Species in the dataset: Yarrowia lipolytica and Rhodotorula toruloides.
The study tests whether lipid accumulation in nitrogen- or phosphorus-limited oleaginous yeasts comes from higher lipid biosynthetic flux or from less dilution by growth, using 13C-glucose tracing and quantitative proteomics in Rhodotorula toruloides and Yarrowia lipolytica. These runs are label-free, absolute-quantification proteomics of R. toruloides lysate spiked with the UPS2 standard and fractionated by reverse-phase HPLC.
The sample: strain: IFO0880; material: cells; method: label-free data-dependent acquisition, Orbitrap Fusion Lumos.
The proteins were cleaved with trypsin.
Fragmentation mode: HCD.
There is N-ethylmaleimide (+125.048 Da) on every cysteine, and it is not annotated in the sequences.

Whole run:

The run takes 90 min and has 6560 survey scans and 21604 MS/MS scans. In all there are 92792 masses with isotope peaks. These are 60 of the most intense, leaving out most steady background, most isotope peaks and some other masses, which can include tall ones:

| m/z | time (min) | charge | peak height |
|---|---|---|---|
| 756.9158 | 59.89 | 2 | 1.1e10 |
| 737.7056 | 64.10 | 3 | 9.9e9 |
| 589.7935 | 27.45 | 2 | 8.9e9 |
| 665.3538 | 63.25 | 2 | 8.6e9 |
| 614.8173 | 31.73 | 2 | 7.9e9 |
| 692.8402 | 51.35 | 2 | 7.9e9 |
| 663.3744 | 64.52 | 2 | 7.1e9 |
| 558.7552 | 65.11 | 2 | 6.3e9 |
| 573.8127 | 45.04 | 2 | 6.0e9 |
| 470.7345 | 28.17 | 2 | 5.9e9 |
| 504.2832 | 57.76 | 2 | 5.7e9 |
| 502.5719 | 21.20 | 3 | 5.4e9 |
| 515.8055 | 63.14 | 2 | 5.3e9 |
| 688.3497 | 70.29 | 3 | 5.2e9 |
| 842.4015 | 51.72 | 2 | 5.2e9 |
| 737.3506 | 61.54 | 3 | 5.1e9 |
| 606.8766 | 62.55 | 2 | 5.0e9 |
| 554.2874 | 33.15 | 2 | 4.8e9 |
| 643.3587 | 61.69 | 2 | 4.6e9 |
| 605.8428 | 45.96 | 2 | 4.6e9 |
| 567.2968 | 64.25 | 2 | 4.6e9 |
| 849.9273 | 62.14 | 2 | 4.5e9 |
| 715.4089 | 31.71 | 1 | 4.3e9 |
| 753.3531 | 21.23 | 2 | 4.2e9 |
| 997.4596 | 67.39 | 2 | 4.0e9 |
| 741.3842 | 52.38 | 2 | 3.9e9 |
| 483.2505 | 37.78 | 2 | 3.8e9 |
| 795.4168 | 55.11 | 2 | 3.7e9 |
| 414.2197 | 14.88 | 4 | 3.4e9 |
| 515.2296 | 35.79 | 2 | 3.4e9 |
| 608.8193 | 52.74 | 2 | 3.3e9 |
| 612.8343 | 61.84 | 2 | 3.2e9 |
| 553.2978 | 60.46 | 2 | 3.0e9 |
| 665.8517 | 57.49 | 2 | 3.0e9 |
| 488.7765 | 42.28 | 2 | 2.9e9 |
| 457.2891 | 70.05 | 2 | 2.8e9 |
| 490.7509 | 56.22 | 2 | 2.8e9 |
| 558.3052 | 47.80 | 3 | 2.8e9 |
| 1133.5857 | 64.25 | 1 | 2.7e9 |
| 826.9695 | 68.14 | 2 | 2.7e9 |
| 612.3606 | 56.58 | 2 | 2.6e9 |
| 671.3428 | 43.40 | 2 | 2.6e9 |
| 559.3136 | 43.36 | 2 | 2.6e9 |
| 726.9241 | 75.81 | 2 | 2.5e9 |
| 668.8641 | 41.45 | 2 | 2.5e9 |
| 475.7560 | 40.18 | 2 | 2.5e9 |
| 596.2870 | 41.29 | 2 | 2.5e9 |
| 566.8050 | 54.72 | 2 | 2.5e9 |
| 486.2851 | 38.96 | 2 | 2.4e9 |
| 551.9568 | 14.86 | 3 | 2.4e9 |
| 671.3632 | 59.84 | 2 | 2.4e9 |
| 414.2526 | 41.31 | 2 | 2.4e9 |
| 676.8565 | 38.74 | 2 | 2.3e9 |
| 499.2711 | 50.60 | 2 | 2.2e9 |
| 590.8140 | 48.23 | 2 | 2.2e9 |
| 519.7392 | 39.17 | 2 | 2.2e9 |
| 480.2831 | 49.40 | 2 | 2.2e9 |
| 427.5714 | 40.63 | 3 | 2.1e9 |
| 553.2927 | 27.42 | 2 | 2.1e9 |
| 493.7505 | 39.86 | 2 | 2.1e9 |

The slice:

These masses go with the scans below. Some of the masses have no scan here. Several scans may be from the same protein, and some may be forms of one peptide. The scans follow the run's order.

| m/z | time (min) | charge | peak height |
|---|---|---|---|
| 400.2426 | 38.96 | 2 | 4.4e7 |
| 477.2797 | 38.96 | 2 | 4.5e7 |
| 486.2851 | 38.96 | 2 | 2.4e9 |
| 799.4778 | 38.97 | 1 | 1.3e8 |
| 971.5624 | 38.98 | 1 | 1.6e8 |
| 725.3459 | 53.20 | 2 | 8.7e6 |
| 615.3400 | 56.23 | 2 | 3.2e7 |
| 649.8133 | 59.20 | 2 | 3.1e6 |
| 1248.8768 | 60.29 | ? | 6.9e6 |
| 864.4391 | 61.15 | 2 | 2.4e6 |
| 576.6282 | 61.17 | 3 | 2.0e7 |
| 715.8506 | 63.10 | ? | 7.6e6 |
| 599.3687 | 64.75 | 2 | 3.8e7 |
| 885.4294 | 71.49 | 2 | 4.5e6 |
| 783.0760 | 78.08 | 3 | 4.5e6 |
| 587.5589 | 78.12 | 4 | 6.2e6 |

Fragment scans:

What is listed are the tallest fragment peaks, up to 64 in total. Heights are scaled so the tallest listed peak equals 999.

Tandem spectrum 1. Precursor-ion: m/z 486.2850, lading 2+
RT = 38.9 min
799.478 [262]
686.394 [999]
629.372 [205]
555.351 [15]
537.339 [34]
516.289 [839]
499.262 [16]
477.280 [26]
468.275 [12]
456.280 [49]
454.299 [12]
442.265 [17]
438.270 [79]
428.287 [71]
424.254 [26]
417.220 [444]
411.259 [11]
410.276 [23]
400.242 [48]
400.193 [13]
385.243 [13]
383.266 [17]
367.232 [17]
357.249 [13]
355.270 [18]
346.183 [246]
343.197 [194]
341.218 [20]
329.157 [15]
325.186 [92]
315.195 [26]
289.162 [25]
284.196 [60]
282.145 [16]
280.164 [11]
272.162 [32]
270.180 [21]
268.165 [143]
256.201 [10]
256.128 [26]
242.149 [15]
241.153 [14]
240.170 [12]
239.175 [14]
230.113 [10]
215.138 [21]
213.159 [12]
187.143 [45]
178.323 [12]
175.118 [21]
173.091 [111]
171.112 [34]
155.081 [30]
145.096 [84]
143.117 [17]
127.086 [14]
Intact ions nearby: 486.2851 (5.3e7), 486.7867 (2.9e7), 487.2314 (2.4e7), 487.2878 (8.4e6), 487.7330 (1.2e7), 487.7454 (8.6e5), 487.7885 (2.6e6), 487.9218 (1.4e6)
Interpretation: ATIGIVAGGGR (confidence 99%)
Protein: 60S ribosomal protein L2 (FGENESH: predicted gene_1.22, A0A061BIG9)
Peak identities:
799.478 [262] (y9)
686.394 [999] (y8)
629.372 [205] (y7)
555.351 [15] (b6)
537.339 [34] (b6-H2O)
516.289 [839] (y6)
499.262 [16] (y6-NH3)
477.280 [26] (p-H2O++)
468.275 [12] (unknown)
456.280 [49] (b5)
454.299 [12] (unknown)
442.265 [17] (unknown)
438.270 [79] (b5-H2O)
428.287 [71] (a5)
424.254 [26] (unknown)
417.220 [444] (y5)
411.259 [11] (unknown)
410.276 [23] (unknown)
400.242 [48] (y9++)
400.193 [13] (y5-NH3)
385.243 [13] (int. TIGI)
383.266 [17] (int. IGIV)
367.232 [17] (unknown)
357.249 [13] (unknown)
355.270 [18] (unknown)
346.183 [246] (y4)
343.197 [194] (b4)
341.218 [20] (int. GIVA)
329.157 [15] (y4-NH3)
325.186 [92] (b4-H2O)
315.195 [26] (unknown)
289.162 [25] (y3)
284.196 [60] (int. IGI)
282.145 [16] (unknown)
280.164 [11] (unknown)
272.162 [32] (int. TIG)
270.180 [21] (int. GIV)
268.165 [143] (b3-H2O)
256.201 [10] (unknown)
256.128 [26] (unknown)
242.149 [15] (unknown)
241.153 [14] (unknown)
240.170 [12] (unknown)
239.175 [14] (unknown)
230.113 [10] (unknown)
215.138 [21] (int. TI)
213.159 [12] (int. IV)
187.143 [45] (int. TI-CO)
178.323 [12] (unknown)
175.118 [21] (y1)
173.091 [111] (b2)
171.112 [34] (int. IG)
155.081 [30] (b2-H2O)
145.096 [84] (a2)
143.117 [17] (int. IG-CO)
127.086 [14] (unknown)

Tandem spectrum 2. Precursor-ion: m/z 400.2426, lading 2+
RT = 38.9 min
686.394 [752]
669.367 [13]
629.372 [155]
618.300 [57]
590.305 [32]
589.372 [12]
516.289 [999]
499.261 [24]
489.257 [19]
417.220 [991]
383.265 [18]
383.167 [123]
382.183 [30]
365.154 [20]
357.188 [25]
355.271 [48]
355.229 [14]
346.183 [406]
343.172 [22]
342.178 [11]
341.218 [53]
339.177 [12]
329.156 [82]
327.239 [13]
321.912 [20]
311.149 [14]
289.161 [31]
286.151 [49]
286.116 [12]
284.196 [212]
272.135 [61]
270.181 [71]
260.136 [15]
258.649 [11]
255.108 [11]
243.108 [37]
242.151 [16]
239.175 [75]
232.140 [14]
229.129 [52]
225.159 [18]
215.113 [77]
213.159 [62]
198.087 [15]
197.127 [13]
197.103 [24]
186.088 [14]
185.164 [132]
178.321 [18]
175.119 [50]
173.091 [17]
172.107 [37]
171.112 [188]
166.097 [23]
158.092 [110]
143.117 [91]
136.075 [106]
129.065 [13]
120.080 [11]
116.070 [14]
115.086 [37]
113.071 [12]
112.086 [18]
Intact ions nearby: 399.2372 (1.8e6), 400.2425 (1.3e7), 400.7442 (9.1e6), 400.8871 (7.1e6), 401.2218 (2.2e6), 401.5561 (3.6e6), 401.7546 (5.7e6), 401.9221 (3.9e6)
Compared with scan 1, the neutral mass is about 172.08 Da lighter. The two peak together, so the shorter may have broken off the longer in the ion source. The peaks in common include that scan's y1, y3, y4, y5, y6, y7 and y8. Shifted by that mass: that scan's b4 to 171.112 (b2 here), b5 to 284.196 (b3 here), b6 to 383.265 (b4 here).
Interpretation: IGIVAGGGR (confidence 99%)
Protein: 60S ribosomal protein L2 (FGENESH: predicted gene_1.22, A0A061BIG9)
Peak identities:
686.394 [752] (y8)
669.367 [13] (y8-NH3)
629.372 [155] (y7)
618.300 [57] (unknown)
590.305 [32] (unknown)
589.372 [12] (unknown)
516.289 [999] (y6)
499.261 [24] (y6-NH3)
489.257 [19] (unknown)
417.220 [991] (y5)
383.265 [18] (b4)
383.167 [123] (unknown)
382.183 [30] (unknown)
365.154 [20] (unknown)
357.188 [25] (unknown)
355.271 [48] (a4)
355.229 [14] (unknown)
346.183 [406] (y4)
343.172 [22] (unknown)
342.178 [11] (unknown)
341.218 [53] (int. GIVA)
339.177 [12] (unknown)
329.156 [82] (y4-NH3)
327.239 [13] (unknown)
321.912 [20] (unknown)
311.149 [14] (unknown)
289.161 [31] (y3)
286.151 [49] (unknown)
286.116 [12] (unknown)
284.196 [212] (b3)
272.135 [61] (y3-NH3)
270.181 [71] (int. GIV)
260.136 [15] (unknown)
258.649 [11] (y6++)
255.108 [11] (unknown)
243.108 [37] (int. AGGG)
242.151 [16] (unknown)
239.175 [75] (unknown)
232.140 [14] (y2)
229.129 [52] (unknown)
225.159 [18] (unknown)
215.113 [77] (y2-NH3)
213.159 [62] (int. IV)
198.087 [15] (unknown)
197.127 [13] (unknown)
197.103 [24] (unknown)
186.088 [14] (int. AGG)
185.164 [132] (int. IV-CO)
178.321 [18] (unknown)
175.119 [50] (y1)
173.091 [17] (unknown)
172.107 [37] (unknown)
171.112 [188] (b2)
166.097 [23] (unknown)
158.092 [110] (y1-NH3)
143.117 [91] (a2)
136.075 [106] (unknown)
129.065 [13] (int. AG)
120.080 [11] (unknown)
116.070 [14] (unknown)
115.086 [37] (unknown)
113.071 [12] (unknown)
112.086 [18] (imm R-NH3)

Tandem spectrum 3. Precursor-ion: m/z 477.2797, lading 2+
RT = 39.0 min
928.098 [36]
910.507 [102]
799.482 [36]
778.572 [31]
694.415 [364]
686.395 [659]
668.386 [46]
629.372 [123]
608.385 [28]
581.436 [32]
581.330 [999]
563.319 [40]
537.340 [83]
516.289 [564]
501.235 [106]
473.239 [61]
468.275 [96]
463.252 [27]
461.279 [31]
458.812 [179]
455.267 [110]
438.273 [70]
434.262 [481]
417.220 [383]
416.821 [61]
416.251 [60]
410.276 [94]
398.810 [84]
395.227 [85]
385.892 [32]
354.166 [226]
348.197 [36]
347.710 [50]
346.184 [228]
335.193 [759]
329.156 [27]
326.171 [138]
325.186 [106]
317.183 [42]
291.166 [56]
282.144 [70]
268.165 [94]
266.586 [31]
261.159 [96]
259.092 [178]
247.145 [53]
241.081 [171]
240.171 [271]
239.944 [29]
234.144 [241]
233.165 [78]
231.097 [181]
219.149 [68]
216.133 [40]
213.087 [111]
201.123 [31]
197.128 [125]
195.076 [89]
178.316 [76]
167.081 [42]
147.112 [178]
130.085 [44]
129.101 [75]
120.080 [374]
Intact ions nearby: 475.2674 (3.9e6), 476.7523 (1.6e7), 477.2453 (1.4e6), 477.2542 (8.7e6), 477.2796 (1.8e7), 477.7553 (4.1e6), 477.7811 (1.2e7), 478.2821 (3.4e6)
Against scan 1, this peptide measures about 18.01 Da lighter. Recurring here: scan 1's y4, y5, y6, y7, y8 and y9. Shifted by that mass: that scan's b4 to 325.186, b5 to 438.273, b6 to 537.340.
Interpretation: AT(-18.01)IGIVAGGGR (confidence 90%)
Protein: 60S ribosomal protein L2 (FGENESH: predicted gene_1.22, A0A061BIG9)
Peak identities:
928.098 [36] (unknown)
910.507 [102] (unknown)
799.482 [36] (y9)
778.572 [31] (unknown)
694.415 [364] (unknown)
686.395 [659] (y8)
668.386 [46] (unknown)
629.372 [123] (y7)
608.385 [28] (unknown)
581.436 [32] (unknown)
581.330 [999] (unknown)
563.319 [40] (unknown)
537.340 [83] (b6)
516.289 [564] (y6)
501.235 [106] (unknown)
473.239 [61] (unknown)
468.275 [96] (p-H2O++)
463.252 [27] (unknown)
461.279 [31] (unknown)
458.812 [179] (unknown)
455.267 [110] (unknown)
438.273 [70] (b5)
434.262 [481] (unknown)
417.220 [383] (y5)
416.821 [61] (unknown)
416.251 [60] (unknown)
410.276 [94] (a5)
398.810 [84] (unknown)
395.227 [85] (unknown)
385.892 [32] (unknown)
354.166 [226] (unknown)
348.197 [36] (unknown)
347.710 [50] (unknown)
346.184 [228] (y4)
335.193 [759] (unknown)
329.156 [27] (y4-NH3)
326.171 [138] (unknown)
325.186 [106] (b4)
317.183 [42] (unknown)
291.166 [56] (unknown)
282.144 [70] (unknown)
268.165 [94] (b3)
266.586 [31] (unknown)
261.159 [96] (unknown)
259.092 [178] (unknown)
247.145 [53] (unknown)
241.081 [171] (unknown)
240.171 [271] (a3)
239.944 [29] (unknown)
234.144 [241] (unknown)
233.165 [78] (unknown)
231.097 [181] (unknown)
219.149 [68] (unknown)
216.133 [40] (unknown)
213.087 [111] (unknown)
201.123 [31] (unknown)
197.128 [125] (unknown)
195.076 [89] (unknown)
178.316 [76] (unknown)
167.081 [42] (unknown)
147.112 [178] (unknown)
130.085 [44] (unknown)
129.101 [75] (unknown)
120.080 [374] (unknown)

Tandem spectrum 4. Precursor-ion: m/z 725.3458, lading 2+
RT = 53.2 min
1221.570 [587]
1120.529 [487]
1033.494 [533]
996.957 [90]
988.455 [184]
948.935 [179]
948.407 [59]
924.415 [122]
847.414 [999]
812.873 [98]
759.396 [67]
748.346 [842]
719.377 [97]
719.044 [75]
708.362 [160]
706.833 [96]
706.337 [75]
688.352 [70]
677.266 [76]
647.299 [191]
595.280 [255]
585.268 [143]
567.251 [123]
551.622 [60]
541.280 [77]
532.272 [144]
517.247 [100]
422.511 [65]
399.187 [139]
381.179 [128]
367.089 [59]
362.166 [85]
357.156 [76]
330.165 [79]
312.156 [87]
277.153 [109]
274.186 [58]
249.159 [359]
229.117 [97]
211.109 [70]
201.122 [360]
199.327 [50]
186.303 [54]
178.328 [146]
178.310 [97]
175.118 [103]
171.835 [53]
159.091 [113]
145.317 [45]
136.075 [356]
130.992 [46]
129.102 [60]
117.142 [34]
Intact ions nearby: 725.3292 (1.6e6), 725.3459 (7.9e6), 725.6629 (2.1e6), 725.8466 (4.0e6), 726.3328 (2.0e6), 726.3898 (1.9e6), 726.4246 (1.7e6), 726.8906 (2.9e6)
Interpretation: EVTSWVTDEEVR (confidence 99%)
Protein: Putative cytoplasm protein (AAT19DRAFT_15732, A0A2T0A4N2)
Peak identities:
1221.570 [587] (y10)
1120.529 [487] (y9)
1033.494 [533] (y8)
996.957 [90] (unknown)
988.455 [184] (unknown)
948.935 [179] (unknown)
948.407 [59] (unknown)
924.415 [122] (unknown)
847.414 [999] (y7)
812.873 [98] (unknown)
759.396 [67] (unknown)
748.346 [842] (y6)
719.377 [97] (unknown)
719.044 [75] (unknown)
708.362 [160] (unknown)
706.833 [96] (unknown)
706.337 [75] (unknown)
688.352 [70] (unknown)
677.266 [76] (unknown)
647.299 [191] (y5)
595.280 [255] (unknown)
585.268 [143] (b5-H2O)
567.251 [123] (unknown)
551.622 [60] (unknown)
541.280 [77] (unknown)
532.272 [144] (y4)
517.247 [100] (y8++)
422.511 [65] (unknown)
399.187 [139] (b4-H2O)
381.179 [128] (unknown)
367.089 [59] (unknown)
362.166 [85] (unknown)
357.156 [76] (unknown)
330.165 [79] (b3)
312.156 [87] (b3-H2O)
277.153 [109] (unknown)
274.186 [58] (y2)
249.159 [359] (unknown)
229.117 [97] (b2)
211.109 [70] (b2-H2O)
201.122 [360] (a2)
199.327 [50] (unknown)
186.303 [54] (unknown)
178.328 [146] (unknown)
178.310 [97] (unknown)
175.118 [103] (y1)
171.835 [53] (unknown)
159.091 [113] (imm W)
145.317 [45] (unknown)
136.075 [356] (unknown)
130.992 [46] (unknown)
129.102 [60] (unknown)
117.142 [34] (unknown)

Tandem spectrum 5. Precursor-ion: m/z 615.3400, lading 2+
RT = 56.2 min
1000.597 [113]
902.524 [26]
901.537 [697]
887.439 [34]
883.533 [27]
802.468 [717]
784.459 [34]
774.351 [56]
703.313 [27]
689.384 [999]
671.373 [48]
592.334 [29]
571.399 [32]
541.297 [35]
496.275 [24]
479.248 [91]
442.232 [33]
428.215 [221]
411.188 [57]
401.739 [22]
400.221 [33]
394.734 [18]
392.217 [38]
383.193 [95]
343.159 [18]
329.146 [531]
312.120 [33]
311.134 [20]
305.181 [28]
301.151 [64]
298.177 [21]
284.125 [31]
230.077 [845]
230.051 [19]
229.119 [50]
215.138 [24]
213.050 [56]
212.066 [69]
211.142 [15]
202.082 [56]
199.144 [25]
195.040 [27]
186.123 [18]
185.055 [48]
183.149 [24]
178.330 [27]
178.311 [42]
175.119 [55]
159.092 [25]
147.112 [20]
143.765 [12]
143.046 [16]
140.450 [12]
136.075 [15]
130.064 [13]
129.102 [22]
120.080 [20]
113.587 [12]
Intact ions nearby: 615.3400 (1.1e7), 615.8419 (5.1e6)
Interpretation: DNVVLPLSSTGK (confidence 99%)
Protein: CNH domain-containing protein (AAT19DRAFT_16176, A0A2T0A5Y1)
Peak identities:
1000.597 [113] (y10)
902.524 [26] (unknown)
901.537 [697] (y9)
887.439 [34] (unknown)
883.533 [27] (y9-H2O)
802.468 [717] (y8)
784.459 [34] (y8-H2O)
774.351 [56] (unknown)
703.313 [27] (unknown)
689.384 [999] (y7)
671.373 [48] (y7-H2O)
592.334 [29] (y6)
571.399 [32] (unknown)
541.297 [35] (b5)
496.275 [24] (unknown)
479.248 [91] (y5)
442.232 [33] (unknown)
428.215 [221] (b4)
411.188 [57] (b4-NH3)
401.739 [22] (y8++)
400.221 [33] (a4)
394.734 [18] (unknown)
392.217 [38] (y4)
383.193 [95] (unknown)
343.159 [18] (unknown)
329.146 [531] (b3)
312.120 [33] (b3-NH3)
311.134 [20] (b3-H2O)
305.181 [28] (y3)
301.151 [64] (a3)
298.177 [21] (int. PLS)
284.125 [31] (unknown)
230.077 [845] (b2)
230.051 [19] (unknown)
229.119 [50] (unknown)
215.138 [24] (unknown)
213.050 [56] (b2-NH3)
212.066 [69] (b2-H2O)
211.142 [15] (unknown)
202.082 [56] (a2)
199.144 [25] (int. VV)
195.040 [27] (unknown)
186.123 [18] (y2-H2O)
185.055 [48] (unknown)
183.149 [24] (unknown)
178.330 [27] (unknown)
178.311 [42] (unknown)
175.119 [55] (unknown)
159.092 [25] (unknown)
147.112 [20] (y1)
143.765 [12] (unknown)
143.046 [16] (unknown)
140.450 [12] (unknown)
136.075 [15] (unknown)
130.064 [13] (unknown)
129.102 [22] (y1-H2O)
120.080 [20] (unknown)
113.587 [12] (unknown)

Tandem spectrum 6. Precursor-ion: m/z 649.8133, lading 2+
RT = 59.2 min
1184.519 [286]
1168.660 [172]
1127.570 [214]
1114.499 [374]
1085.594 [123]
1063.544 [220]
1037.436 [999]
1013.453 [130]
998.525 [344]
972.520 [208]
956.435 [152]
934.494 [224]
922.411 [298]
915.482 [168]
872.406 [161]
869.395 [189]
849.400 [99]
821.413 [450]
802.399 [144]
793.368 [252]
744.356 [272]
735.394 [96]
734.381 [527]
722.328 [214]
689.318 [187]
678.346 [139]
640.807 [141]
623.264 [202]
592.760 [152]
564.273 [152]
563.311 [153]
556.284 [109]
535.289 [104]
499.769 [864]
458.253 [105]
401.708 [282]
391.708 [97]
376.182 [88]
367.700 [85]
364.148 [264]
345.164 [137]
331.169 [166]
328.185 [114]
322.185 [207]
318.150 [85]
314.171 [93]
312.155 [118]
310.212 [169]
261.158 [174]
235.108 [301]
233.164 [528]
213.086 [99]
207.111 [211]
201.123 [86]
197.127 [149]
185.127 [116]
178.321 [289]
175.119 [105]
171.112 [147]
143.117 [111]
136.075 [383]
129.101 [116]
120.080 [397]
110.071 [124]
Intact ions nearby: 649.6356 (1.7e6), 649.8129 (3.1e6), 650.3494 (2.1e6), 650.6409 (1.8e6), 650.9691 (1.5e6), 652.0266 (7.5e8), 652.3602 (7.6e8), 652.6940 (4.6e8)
Interpretation: LATGSFVYCGR (confidence 99%)
Protein: 60S ribosomal protein L2 (FGENESH: predicted gene_1.22, A0A061BIG9)
Peak identities:
1184.519 [286] (unknown)
1168.660 [172] (unknown)
1127.570 [214] (unknown)
1114.499 [374] (y9)
1085.594 [123] (unknown)
1063.544 [220] (unknown)
1037.436 [999] (unknown)
1013.453 [130] (y8)
998.525 [344] (unknown)
972.520 [208] (unknown)
956.435 [152] (y7)
934.494 [224] (unknown)
922.411 [298] (unknown)
915.482 [168] (unknown)
872.406 [161] (unknown)
869.395 [189] (y6)
849.400 [99] (unknown)
821.413 [450] (b8-H2O)
802.399 [144] (unknown)
793.368 [252] (unknown)
744.356 [272] (unknown)
735.394 [96] (unknown)
734.381 [527] (unknown)
722.328 [214] (y5)
689.318 [187] (unknown)
678.346 [139] (unknown)
640.807 [141] (p-H2O++)
623.264 [202] (y4)
592.760 [152] (unknown)
564.273 [152] (unknown)
563.311 [153] (unknown)
556.284 [109] (unknown)
535.289 [104] (unknown)
499.769 [864] (unknown)
458.253 [105] (unknown)
401.708 [282] (unknown)
391.708 [97] (unknown)
376.182 [88] (unknown)
367.700 [85] (unknown)
364.148 [264] (unknown)
345.164 [137] (unknown)
331.169 [166] (unknown)
328.185 [114] (unknown)
322.185 [207] (unknown)
318.150 [85] (unknown)
314.171 [93] (unknown)
312.155 [118] (unknown)
310.212 [169] (unknown)
261.158 [174] (unknown)
235.108 [301] (unknown)
233.164 [528] (unknown)
213.086 [99] (unknown)
207.111 [211] (unknown)
201.123 [86] (unknown)
197.127 [149] (unknown)
185.127 [116] (b2)
178.321 [289] (unknown)
175.119 [105] (y1)
171.112 [147] (unknown)
143.117 [111] (unknown)
136.075 [383] (imm Y)
129.101 [116] (unknown)
120.080 [397] (imm F)
110.071 [124] (unknown)

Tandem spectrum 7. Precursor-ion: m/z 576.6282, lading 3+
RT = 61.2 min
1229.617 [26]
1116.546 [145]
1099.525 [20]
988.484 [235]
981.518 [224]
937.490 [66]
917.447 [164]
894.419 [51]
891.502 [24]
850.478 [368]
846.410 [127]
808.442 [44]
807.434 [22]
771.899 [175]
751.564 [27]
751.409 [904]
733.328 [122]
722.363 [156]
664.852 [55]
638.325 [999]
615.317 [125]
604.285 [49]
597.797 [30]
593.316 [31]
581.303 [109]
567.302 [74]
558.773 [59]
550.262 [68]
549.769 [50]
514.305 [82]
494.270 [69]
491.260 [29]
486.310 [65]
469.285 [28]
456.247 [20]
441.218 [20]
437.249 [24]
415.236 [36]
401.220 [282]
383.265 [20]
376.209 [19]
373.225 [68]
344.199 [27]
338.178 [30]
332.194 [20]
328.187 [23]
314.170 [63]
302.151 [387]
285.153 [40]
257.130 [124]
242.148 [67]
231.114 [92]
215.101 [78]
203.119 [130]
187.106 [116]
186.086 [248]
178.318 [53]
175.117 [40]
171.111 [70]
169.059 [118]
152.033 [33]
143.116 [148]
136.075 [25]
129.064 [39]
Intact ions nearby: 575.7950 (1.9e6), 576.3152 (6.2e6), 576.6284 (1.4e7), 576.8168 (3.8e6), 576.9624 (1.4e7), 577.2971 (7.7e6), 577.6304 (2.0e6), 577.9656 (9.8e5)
Interpretation: GQVDVIQAAIEYHER (confidence 99%)
Protein: Putative cytoplasm protein (AAT19DRAFT_15732, A0A2T0A4N2)
Peak identities:
1229.617 [26] (y10)
1116.546 [145] (y9)
1099.525 [20] (y9-NH3)
988.484 [235] (y8)
981.518 [224] (unknown)
937.490 [66] (unknown)
917.447 [164] (y7)
894.419 [51] (unknown)
891.502 [24] (unknown)
850.478 [368] (unknown)
846.410 [127] (y6)
808.442 [44] (unknown)
807.434 [22] (unknown)
771.899 [175] (y13++)
751.564 [27] (unknown)
751.409 [904] (unknown)
733.328 [122] (y5)
722.363 [156] (y12++)
664.852 [55] (y11++)
638.325 [999] (unknown)
615.317 [125] (y10++)
604.285 [49] (y4)
597.797 [30] (unknown)
593.316 [31] (unknown)
581.303 [109] (unknown)
567.302 [74] (unknown)
558.773 [59] (y9++)
550.262 [68] (y9-NH3++)
549.769 [50] (y9-H2O++)
514.305 [82] (unknown)
494.270 [69] (unknown)
491.260 [29] (unknown)
486.310 [65] (unknown)
469.285 [28] (unknown)
456.247 [20] (int. DVIQ)
441.218 [20] (y3)
437.249 [24] (unknown)
415.236 [36] (unknown)
401.220 [282] (unknown)
383.265 [20] (unknown)
376.209 [19] (unknown)
373.225 [68] (unknown)
344.199 [27] (unknown)
338.178 [30] (unknown)
332.194 [20] (unknown)
328.187 [23] (int. DVI)
314.170 [63] (int. VDV)
302.151 [387] (unknown)
285.153 [40] (b3)
257.130 [124] (unknown)
242.148 [67] (unknown)
231.114 [92] (unknown)
215.101 [78] (unknown)
203.119 [130] (unknown)
187.106 [116] (unknown)
186.086 [248] (b2)
178.318 [53] (unknown)
175.117 [40] (y1)
171.111 [70] (unknown)
169.059 [118] (b2-NH3)
152.033 [33] (unknown)
143.116 [148] (unknown)
136.075 [25] (imm Y)
129.064 [39] (unknown)
Probable co-eluting peptide: GIMVLGSGVYR (2+), giving b2 171.111, b3 302.151, b4 401.220, y3 437.249, y4 494.270, b5 514.305, y5 581.303, y6 638.325, y7 751.409, y8 850.478, y9 981.518

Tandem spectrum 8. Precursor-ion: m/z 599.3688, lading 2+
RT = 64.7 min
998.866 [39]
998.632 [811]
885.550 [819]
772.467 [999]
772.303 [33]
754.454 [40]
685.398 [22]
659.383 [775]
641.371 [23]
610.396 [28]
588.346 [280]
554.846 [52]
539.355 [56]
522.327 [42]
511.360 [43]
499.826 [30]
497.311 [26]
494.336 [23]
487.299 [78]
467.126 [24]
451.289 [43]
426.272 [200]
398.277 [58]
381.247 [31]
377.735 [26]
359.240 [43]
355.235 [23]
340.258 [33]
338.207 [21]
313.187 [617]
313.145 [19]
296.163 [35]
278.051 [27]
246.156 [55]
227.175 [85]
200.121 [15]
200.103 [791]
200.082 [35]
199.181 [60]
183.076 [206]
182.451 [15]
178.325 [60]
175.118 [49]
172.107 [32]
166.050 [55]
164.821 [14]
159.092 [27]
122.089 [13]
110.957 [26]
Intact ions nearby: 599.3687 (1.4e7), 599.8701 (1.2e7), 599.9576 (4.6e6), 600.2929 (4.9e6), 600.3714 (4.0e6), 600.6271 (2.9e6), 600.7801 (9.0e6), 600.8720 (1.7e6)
Interpretation: AQLLLATQLAR (confidence 99%)
Protein: T-complex protein 1 subunit epsilon (FGENESH: predicted gene_17.4, A0A0K3CS15)
Peak identities:
998.866 [39] (unknown)
998.632 [811] (y9)
885.550 [819] (y8)
772.467 [999] (y7)
772.303 [33] (unknown)
754.454 [40] (y7-H2O)
685.398 [22] (unknown)
659.383 [775] (y6)
641.371 [23] (y6-H2O)
610.396 [28] (b6)
588.346 [280] (y5)
554.846 [52] (y10-H2O++)
539.355 [56] (b5)
522.327 [42] (b5-NH3)
511.360 [43] (a5)
499.826 [30] (y9++)
497.311 [26] (unknown)
494.336 [23] (unknown)
487.299 [78] (y4)
467.126 [24] (unknown)
451.289 [43] (unknown)
426.272 [200] (b4)
398.277 [58] (a4)
381.247 [31] (unknown)
377.735 [26] (y7-H2O++)
359.240 [43] (y3)
355.235 [23] (int. QLL)
340.258 [33] (int. LLL)
338.207 [21] (unknown)
313.187 [617] (b3)
313.145 [19] (unknown)
296.163 [35] (b3-NH3)
278.051 [27] (unknown)
246.156 [55] (y2)
227.175 [85] (int. LL)
200.121 [15] (unknown)
200.103 [791] (b2)
200.082 [35] (unknown)
199.181 [60] (int. LL-CO)
183.076 [206] (b2-NH3)
182.451 [15] (unknown)
178.325 [60] (unknown)
175.118 [49] (y1)
172.107 [32] (a2)
166.050 [55] (unknown)
164.821 [14] (unknown)
159.092 [27] (unknown)
122.089 [13] (unknown)
110.957 [26] (unknown)

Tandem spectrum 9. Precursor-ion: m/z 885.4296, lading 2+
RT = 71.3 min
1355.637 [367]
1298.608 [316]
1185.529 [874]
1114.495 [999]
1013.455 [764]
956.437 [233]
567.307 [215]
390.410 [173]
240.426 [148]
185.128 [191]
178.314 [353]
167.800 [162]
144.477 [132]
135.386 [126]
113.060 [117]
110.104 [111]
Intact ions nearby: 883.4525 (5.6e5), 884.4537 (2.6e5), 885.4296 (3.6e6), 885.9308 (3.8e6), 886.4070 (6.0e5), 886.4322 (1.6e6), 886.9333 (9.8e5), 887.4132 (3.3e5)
Against scan 6, this peptide measures about 471.23 Da heavier. Recurring here: that scan's b2, y7, y8 and y9.
Interpretation: IATEGLATGSFVYCGR (confidence 90%)
Protein: 60S ribosomal protein L2 (FGENESH: predicted gene_1.22, A0A061BIG9)
Peak identities:
1355.637 [367] (y12)
1298.608 [316] (y11)
1185.529 [874] (y10)
1114.495 [999] (y9)
1013.455 [764] (y8)
956.437 [233] (y7)
567.307 [215] (b6-H2O)
390.410 [173] (unknown)
240.426 [148] (unknown)
185.128 [191] (b2)
178.314 [353] (unknown)
167.800 [162] (unknown)
144.477 [132] (unknown)
135.386 [126] (unknown)
113.060 [117] (unknown)
110.104 [111] (unknown)

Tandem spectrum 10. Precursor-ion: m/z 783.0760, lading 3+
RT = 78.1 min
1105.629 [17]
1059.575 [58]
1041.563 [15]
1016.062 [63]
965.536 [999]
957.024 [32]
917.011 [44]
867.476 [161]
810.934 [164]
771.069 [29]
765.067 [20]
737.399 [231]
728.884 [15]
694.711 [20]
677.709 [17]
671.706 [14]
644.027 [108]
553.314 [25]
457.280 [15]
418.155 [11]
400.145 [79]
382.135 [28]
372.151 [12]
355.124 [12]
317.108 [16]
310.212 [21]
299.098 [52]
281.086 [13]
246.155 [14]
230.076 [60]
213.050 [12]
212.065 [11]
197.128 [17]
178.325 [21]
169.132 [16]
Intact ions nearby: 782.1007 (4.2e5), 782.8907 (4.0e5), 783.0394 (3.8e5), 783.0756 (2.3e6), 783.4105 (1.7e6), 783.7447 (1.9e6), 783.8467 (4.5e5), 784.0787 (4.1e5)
Interpretation: DNSTPVLFPGVDLLNHRPEAR (confidence 90%)
Protein: Putative cytoplasm protein (AAT19DRAFT_15732, A0A2T0A4N2)
Peak identities:
1105.629 [17] (y9)
1059.575 [58] (y19++)
1041.563 [15] (unknown)
1016.062 [63] (y18++)
965.536 [999] (y17++)
957.024 [32] (y17-NH3++)
917.011 [44] (y16++)
867.476 [161] (y15++)
810.934 [164] (y14++)
771.069 [29] (unknown)
765.067 [20] (unknown)
737.399 [231] (y13++)
728.884 [15] (y13-NH3++)
694.711 [20] (unknown)
677.709 [17] (y18+++)
671.706 [14] (unknown)
644.027 [108] (unknown)
553.314 [25] (y9++)
457.280 [15] (int. PVLF)
418.155 [11] (b4)
400.145 [79] (b4-H2O)
382.135 [28] (unknown)
372.151 [12] (unknown)
355.124 [12] (unknown)
317.108 [16] (b3)
310.212 [21] (int. PVL)
299.098 [52] (b3-H2O)
281.086 [13] (unknown)
246.155 [14] (y2)
230.076 [60] (b2)
213.050 [12] (b2-NH3)
212.065 [11] (b2-H2O)
197.128 [17] (int. PV)
178.325 [21] (unknown)
169.132 [16] (int. PV-CO)

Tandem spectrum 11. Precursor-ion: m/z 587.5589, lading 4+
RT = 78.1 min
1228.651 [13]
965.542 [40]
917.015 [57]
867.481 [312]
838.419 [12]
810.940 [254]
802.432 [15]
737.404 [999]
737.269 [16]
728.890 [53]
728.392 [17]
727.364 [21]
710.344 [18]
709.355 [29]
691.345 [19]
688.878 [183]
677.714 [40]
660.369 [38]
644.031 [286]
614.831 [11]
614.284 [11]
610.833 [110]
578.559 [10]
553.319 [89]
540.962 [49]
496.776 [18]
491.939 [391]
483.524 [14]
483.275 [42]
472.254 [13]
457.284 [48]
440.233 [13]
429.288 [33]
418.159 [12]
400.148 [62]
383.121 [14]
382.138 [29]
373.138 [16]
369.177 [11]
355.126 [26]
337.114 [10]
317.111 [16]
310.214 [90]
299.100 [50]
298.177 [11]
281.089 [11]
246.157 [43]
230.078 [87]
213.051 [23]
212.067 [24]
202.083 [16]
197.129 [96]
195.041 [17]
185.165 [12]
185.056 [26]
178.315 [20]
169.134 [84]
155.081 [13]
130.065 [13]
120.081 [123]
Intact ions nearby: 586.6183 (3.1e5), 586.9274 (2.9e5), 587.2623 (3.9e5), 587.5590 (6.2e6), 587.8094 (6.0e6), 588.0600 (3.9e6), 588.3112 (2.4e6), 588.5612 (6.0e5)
The same neutral mass as scan 10, at another charge and at about the same time. Shared peaks include that scan's y2, y9++, y13++, y14++, y15++, y16++, y17++ and y18+++.
Interpretation: DNSTPVLFPGVDLLNHRPEAR (confidence 99%)
Protein: Putative cytoplasm protein (AAT19DRAFT_15732, A0A2T0A4N2)
Peak identities:
1228.651 [13] (unknown)
965.542 [40] (y17++)
917.015 [57] (y16++)
867.481 [312] (y15++)
838.419 [12] (unknown)
810.940 [254] (y14++)
802.432 [15] (y14-NH3++)
737.404 [999] (y13++)
737.269 [16] (unknown)
728.890 [53] (y13-NH3++)
728.392 [17] (y13-H2O++)
727.364 [21] (b7)
710.344 [18] (b7-NH3)
709.355 [29] (b7-H2O)
691.345 [19] (unknown)
688.878 [183] (y12++)
677.714 [40] (y18+++)
660.369 [38] (y11++)
644.031 [286] (y17+++)
614.831 [11] (unknown)
614.284 [11] (b6)
610.833 [110] (y10++)
578.559 [10] (unknown)
553.319 [89] (y9++)
540.962 [49] (y14+++)
496.776 [18] (y8++)
491.939 [391] (y13+++)
483.524 [14] (unknown)
483.275 [42] (unknown)
472.254 [13] (y4)
457.284 [48] (int. PVLF)
440.233 [13] (y7++)
429.288 [33] (unknown)
418.159 [12] (b4)
400.148 [62] (b4-H2O)
383.121 [14] (unknown)
382.138 [29] (unknown)
373.138 [16] (unknown)
369.177 [11] (int. PGVD)
355.126 [26] (unknown)
337.114 [10] (unknown)
317.111 [16] (b3)
310.214 [90] (int. PVL)
299.100 [50] (b3-H2O)
298.177 [11] (int. TPV)
281.089 [11] (unknown)
246.157 [43] (y2)
230.078 [87] (b2)
213.051 [23] (b2-NH3)
212.067 [24] (b2-H2O)
202.083 [16] (a2)
197.129 [96] (int. PV)
195.041 [17] (unknown)
185.165 [12] (unknown)
185.056 [26] (unknown)
178.315 [20] (unknown)
169.134 [84] (int. PV-CO)
155.081 [13] (int. PG)
130.065 [13] (unknown)
120.081 [123] (imm F)

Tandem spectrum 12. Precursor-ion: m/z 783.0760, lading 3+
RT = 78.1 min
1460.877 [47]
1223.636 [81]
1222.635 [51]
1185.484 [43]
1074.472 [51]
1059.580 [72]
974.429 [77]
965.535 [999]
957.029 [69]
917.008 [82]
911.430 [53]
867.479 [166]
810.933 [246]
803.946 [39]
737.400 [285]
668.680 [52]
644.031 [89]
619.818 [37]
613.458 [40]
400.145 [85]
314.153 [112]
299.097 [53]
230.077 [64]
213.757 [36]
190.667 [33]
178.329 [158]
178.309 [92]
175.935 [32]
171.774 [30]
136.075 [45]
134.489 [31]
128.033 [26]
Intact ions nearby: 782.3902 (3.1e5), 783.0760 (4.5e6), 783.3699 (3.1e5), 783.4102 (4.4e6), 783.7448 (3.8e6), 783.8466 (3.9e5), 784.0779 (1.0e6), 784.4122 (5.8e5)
The same precursor as scan 10 and at about the same time. Shared peaks include that scan's b2, y13++, y14++, y15++, y16++, y17++ and y19++.
Interpretation: DNSTPVLFPGVDLLNHRPEAR (confidence 90%)
Protein: Putative cytoplasm protein (AAT19DRAFT_15732, A0A2T0A4N2)
Peak identities:
1460.877 [47] (unknown)
1223.636 [81] (unknown)
1222.635 [51] (unknown)
1185.484 [43] (unknown)
1074.472 [51] (unknown)
1059.580 [72] (y19++)
974.429 [77] (unknown)
965.535 [999] (y17++)
957.029 [69] (y17-NH3++)
917.008 [82] (y16++)
911.430 [53] (unknown)
867.479 [166] (y15++)
810.933 [246] (y14++)
803.946 [39] (unknown)
737.400 [285] (y13++)
668.680 [52] (unknown)
644.031 [89] (unknown)
619.818 [37] (unknown)
613.458 [40] (unknown)
400.145 [85] (b4-H2O)
314.153 [112] (unknown)
299.097 [53] (b3-H2O)
230.077 [64] (b2)
213.757 [36] (unknown)
190.667 [33] (unknown)
178.329 [158] (unknown)
178.309 [92] (unknown)
175.935 [32] (unknown)
171.774 [30] (unknown)
136.075 [45] (unknown)
134.489 [31] (unknown)
128.033 [26] (unknown)

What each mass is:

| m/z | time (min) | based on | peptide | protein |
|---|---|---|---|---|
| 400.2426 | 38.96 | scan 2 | IGIVAGGGR | 60S ribosomal protein L2 (A0A061BIG9) |
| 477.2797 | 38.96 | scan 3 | AT(-18.01)IGIVAGGGR | 60S ribosomal protein L2 (A0A061BIG9) |
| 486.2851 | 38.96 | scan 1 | ATIGIVAGGGR | 60S ribosomal protein L2 (A0A061BIG9) |
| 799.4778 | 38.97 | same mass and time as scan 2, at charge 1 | IGIVAGGGR | 60S ribosomal protein L2 (A0A061BIG9) |
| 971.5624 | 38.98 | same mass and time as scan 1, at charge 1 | ATIGIVAGGGR | 60S ribosomal protein L2 (A0A061BIG9) |
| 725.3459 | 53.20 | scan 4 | EVTSWVTDEEVR | Putative cytoplasm protein (A0A2T0A4N2) |
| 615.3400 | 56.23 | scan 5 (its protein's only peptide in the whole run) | DNVVLPLSSTGK | CNH domain-containing protein (A0A2T0A5Y1) (rests on one peptide) |
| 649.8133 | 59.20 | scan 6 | LATGSFVYCGR | 60S ribosomal protein L2 (A0A061BIG9) |
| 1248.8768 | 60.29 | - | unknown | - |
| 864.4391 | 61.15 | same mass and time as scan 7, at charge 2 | GQVDVIQAAIEYHER | Putative cytoplasm protein (A0A2T0A4N2) |
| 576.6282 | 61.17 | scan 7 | GQVDVIQAAIEYHER | Putative cytoplasm protein (A0A2T0A4N2) |
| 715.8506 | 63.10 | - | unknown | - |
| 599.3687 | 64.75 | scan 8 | AQLLLATQLAR | T-complex protein 1 subunit epsilon (A0A0K3CS15) |
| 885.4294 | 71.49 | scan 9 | IATEGLATGSFVYCGR | 60S ribosomal protein L2 (A0A061BIG9) |
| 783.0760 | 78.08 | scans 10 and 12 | DNSTPVLFPGVDLLNHRPEAR | Putative cytoplasm protein (A0A2T0A4N2) |
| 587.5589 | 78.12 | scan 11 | DNSTPVLFPGVDLLNHRPEAR | Putative cytoplasm protein (A0A2T0A4N2) |

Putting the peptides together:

- Scans 1, 2, 3, 6 and 9: 4 peptides of 60S ribosomal protein L2 (FGENESH: predicted gene_1.22, A0A061BIG9). These scans cover residues 76-91 and 163-173 of its 254 residues.
- Scans 4, 7, 10, 11 and 12: 3 peptides of Putative cytoplasm protein (AAT19DRAFT_15732, A0A2T0A4N2). These scans cover residues 813-824, 854-874 and 1063-1077 of its 1108 residues.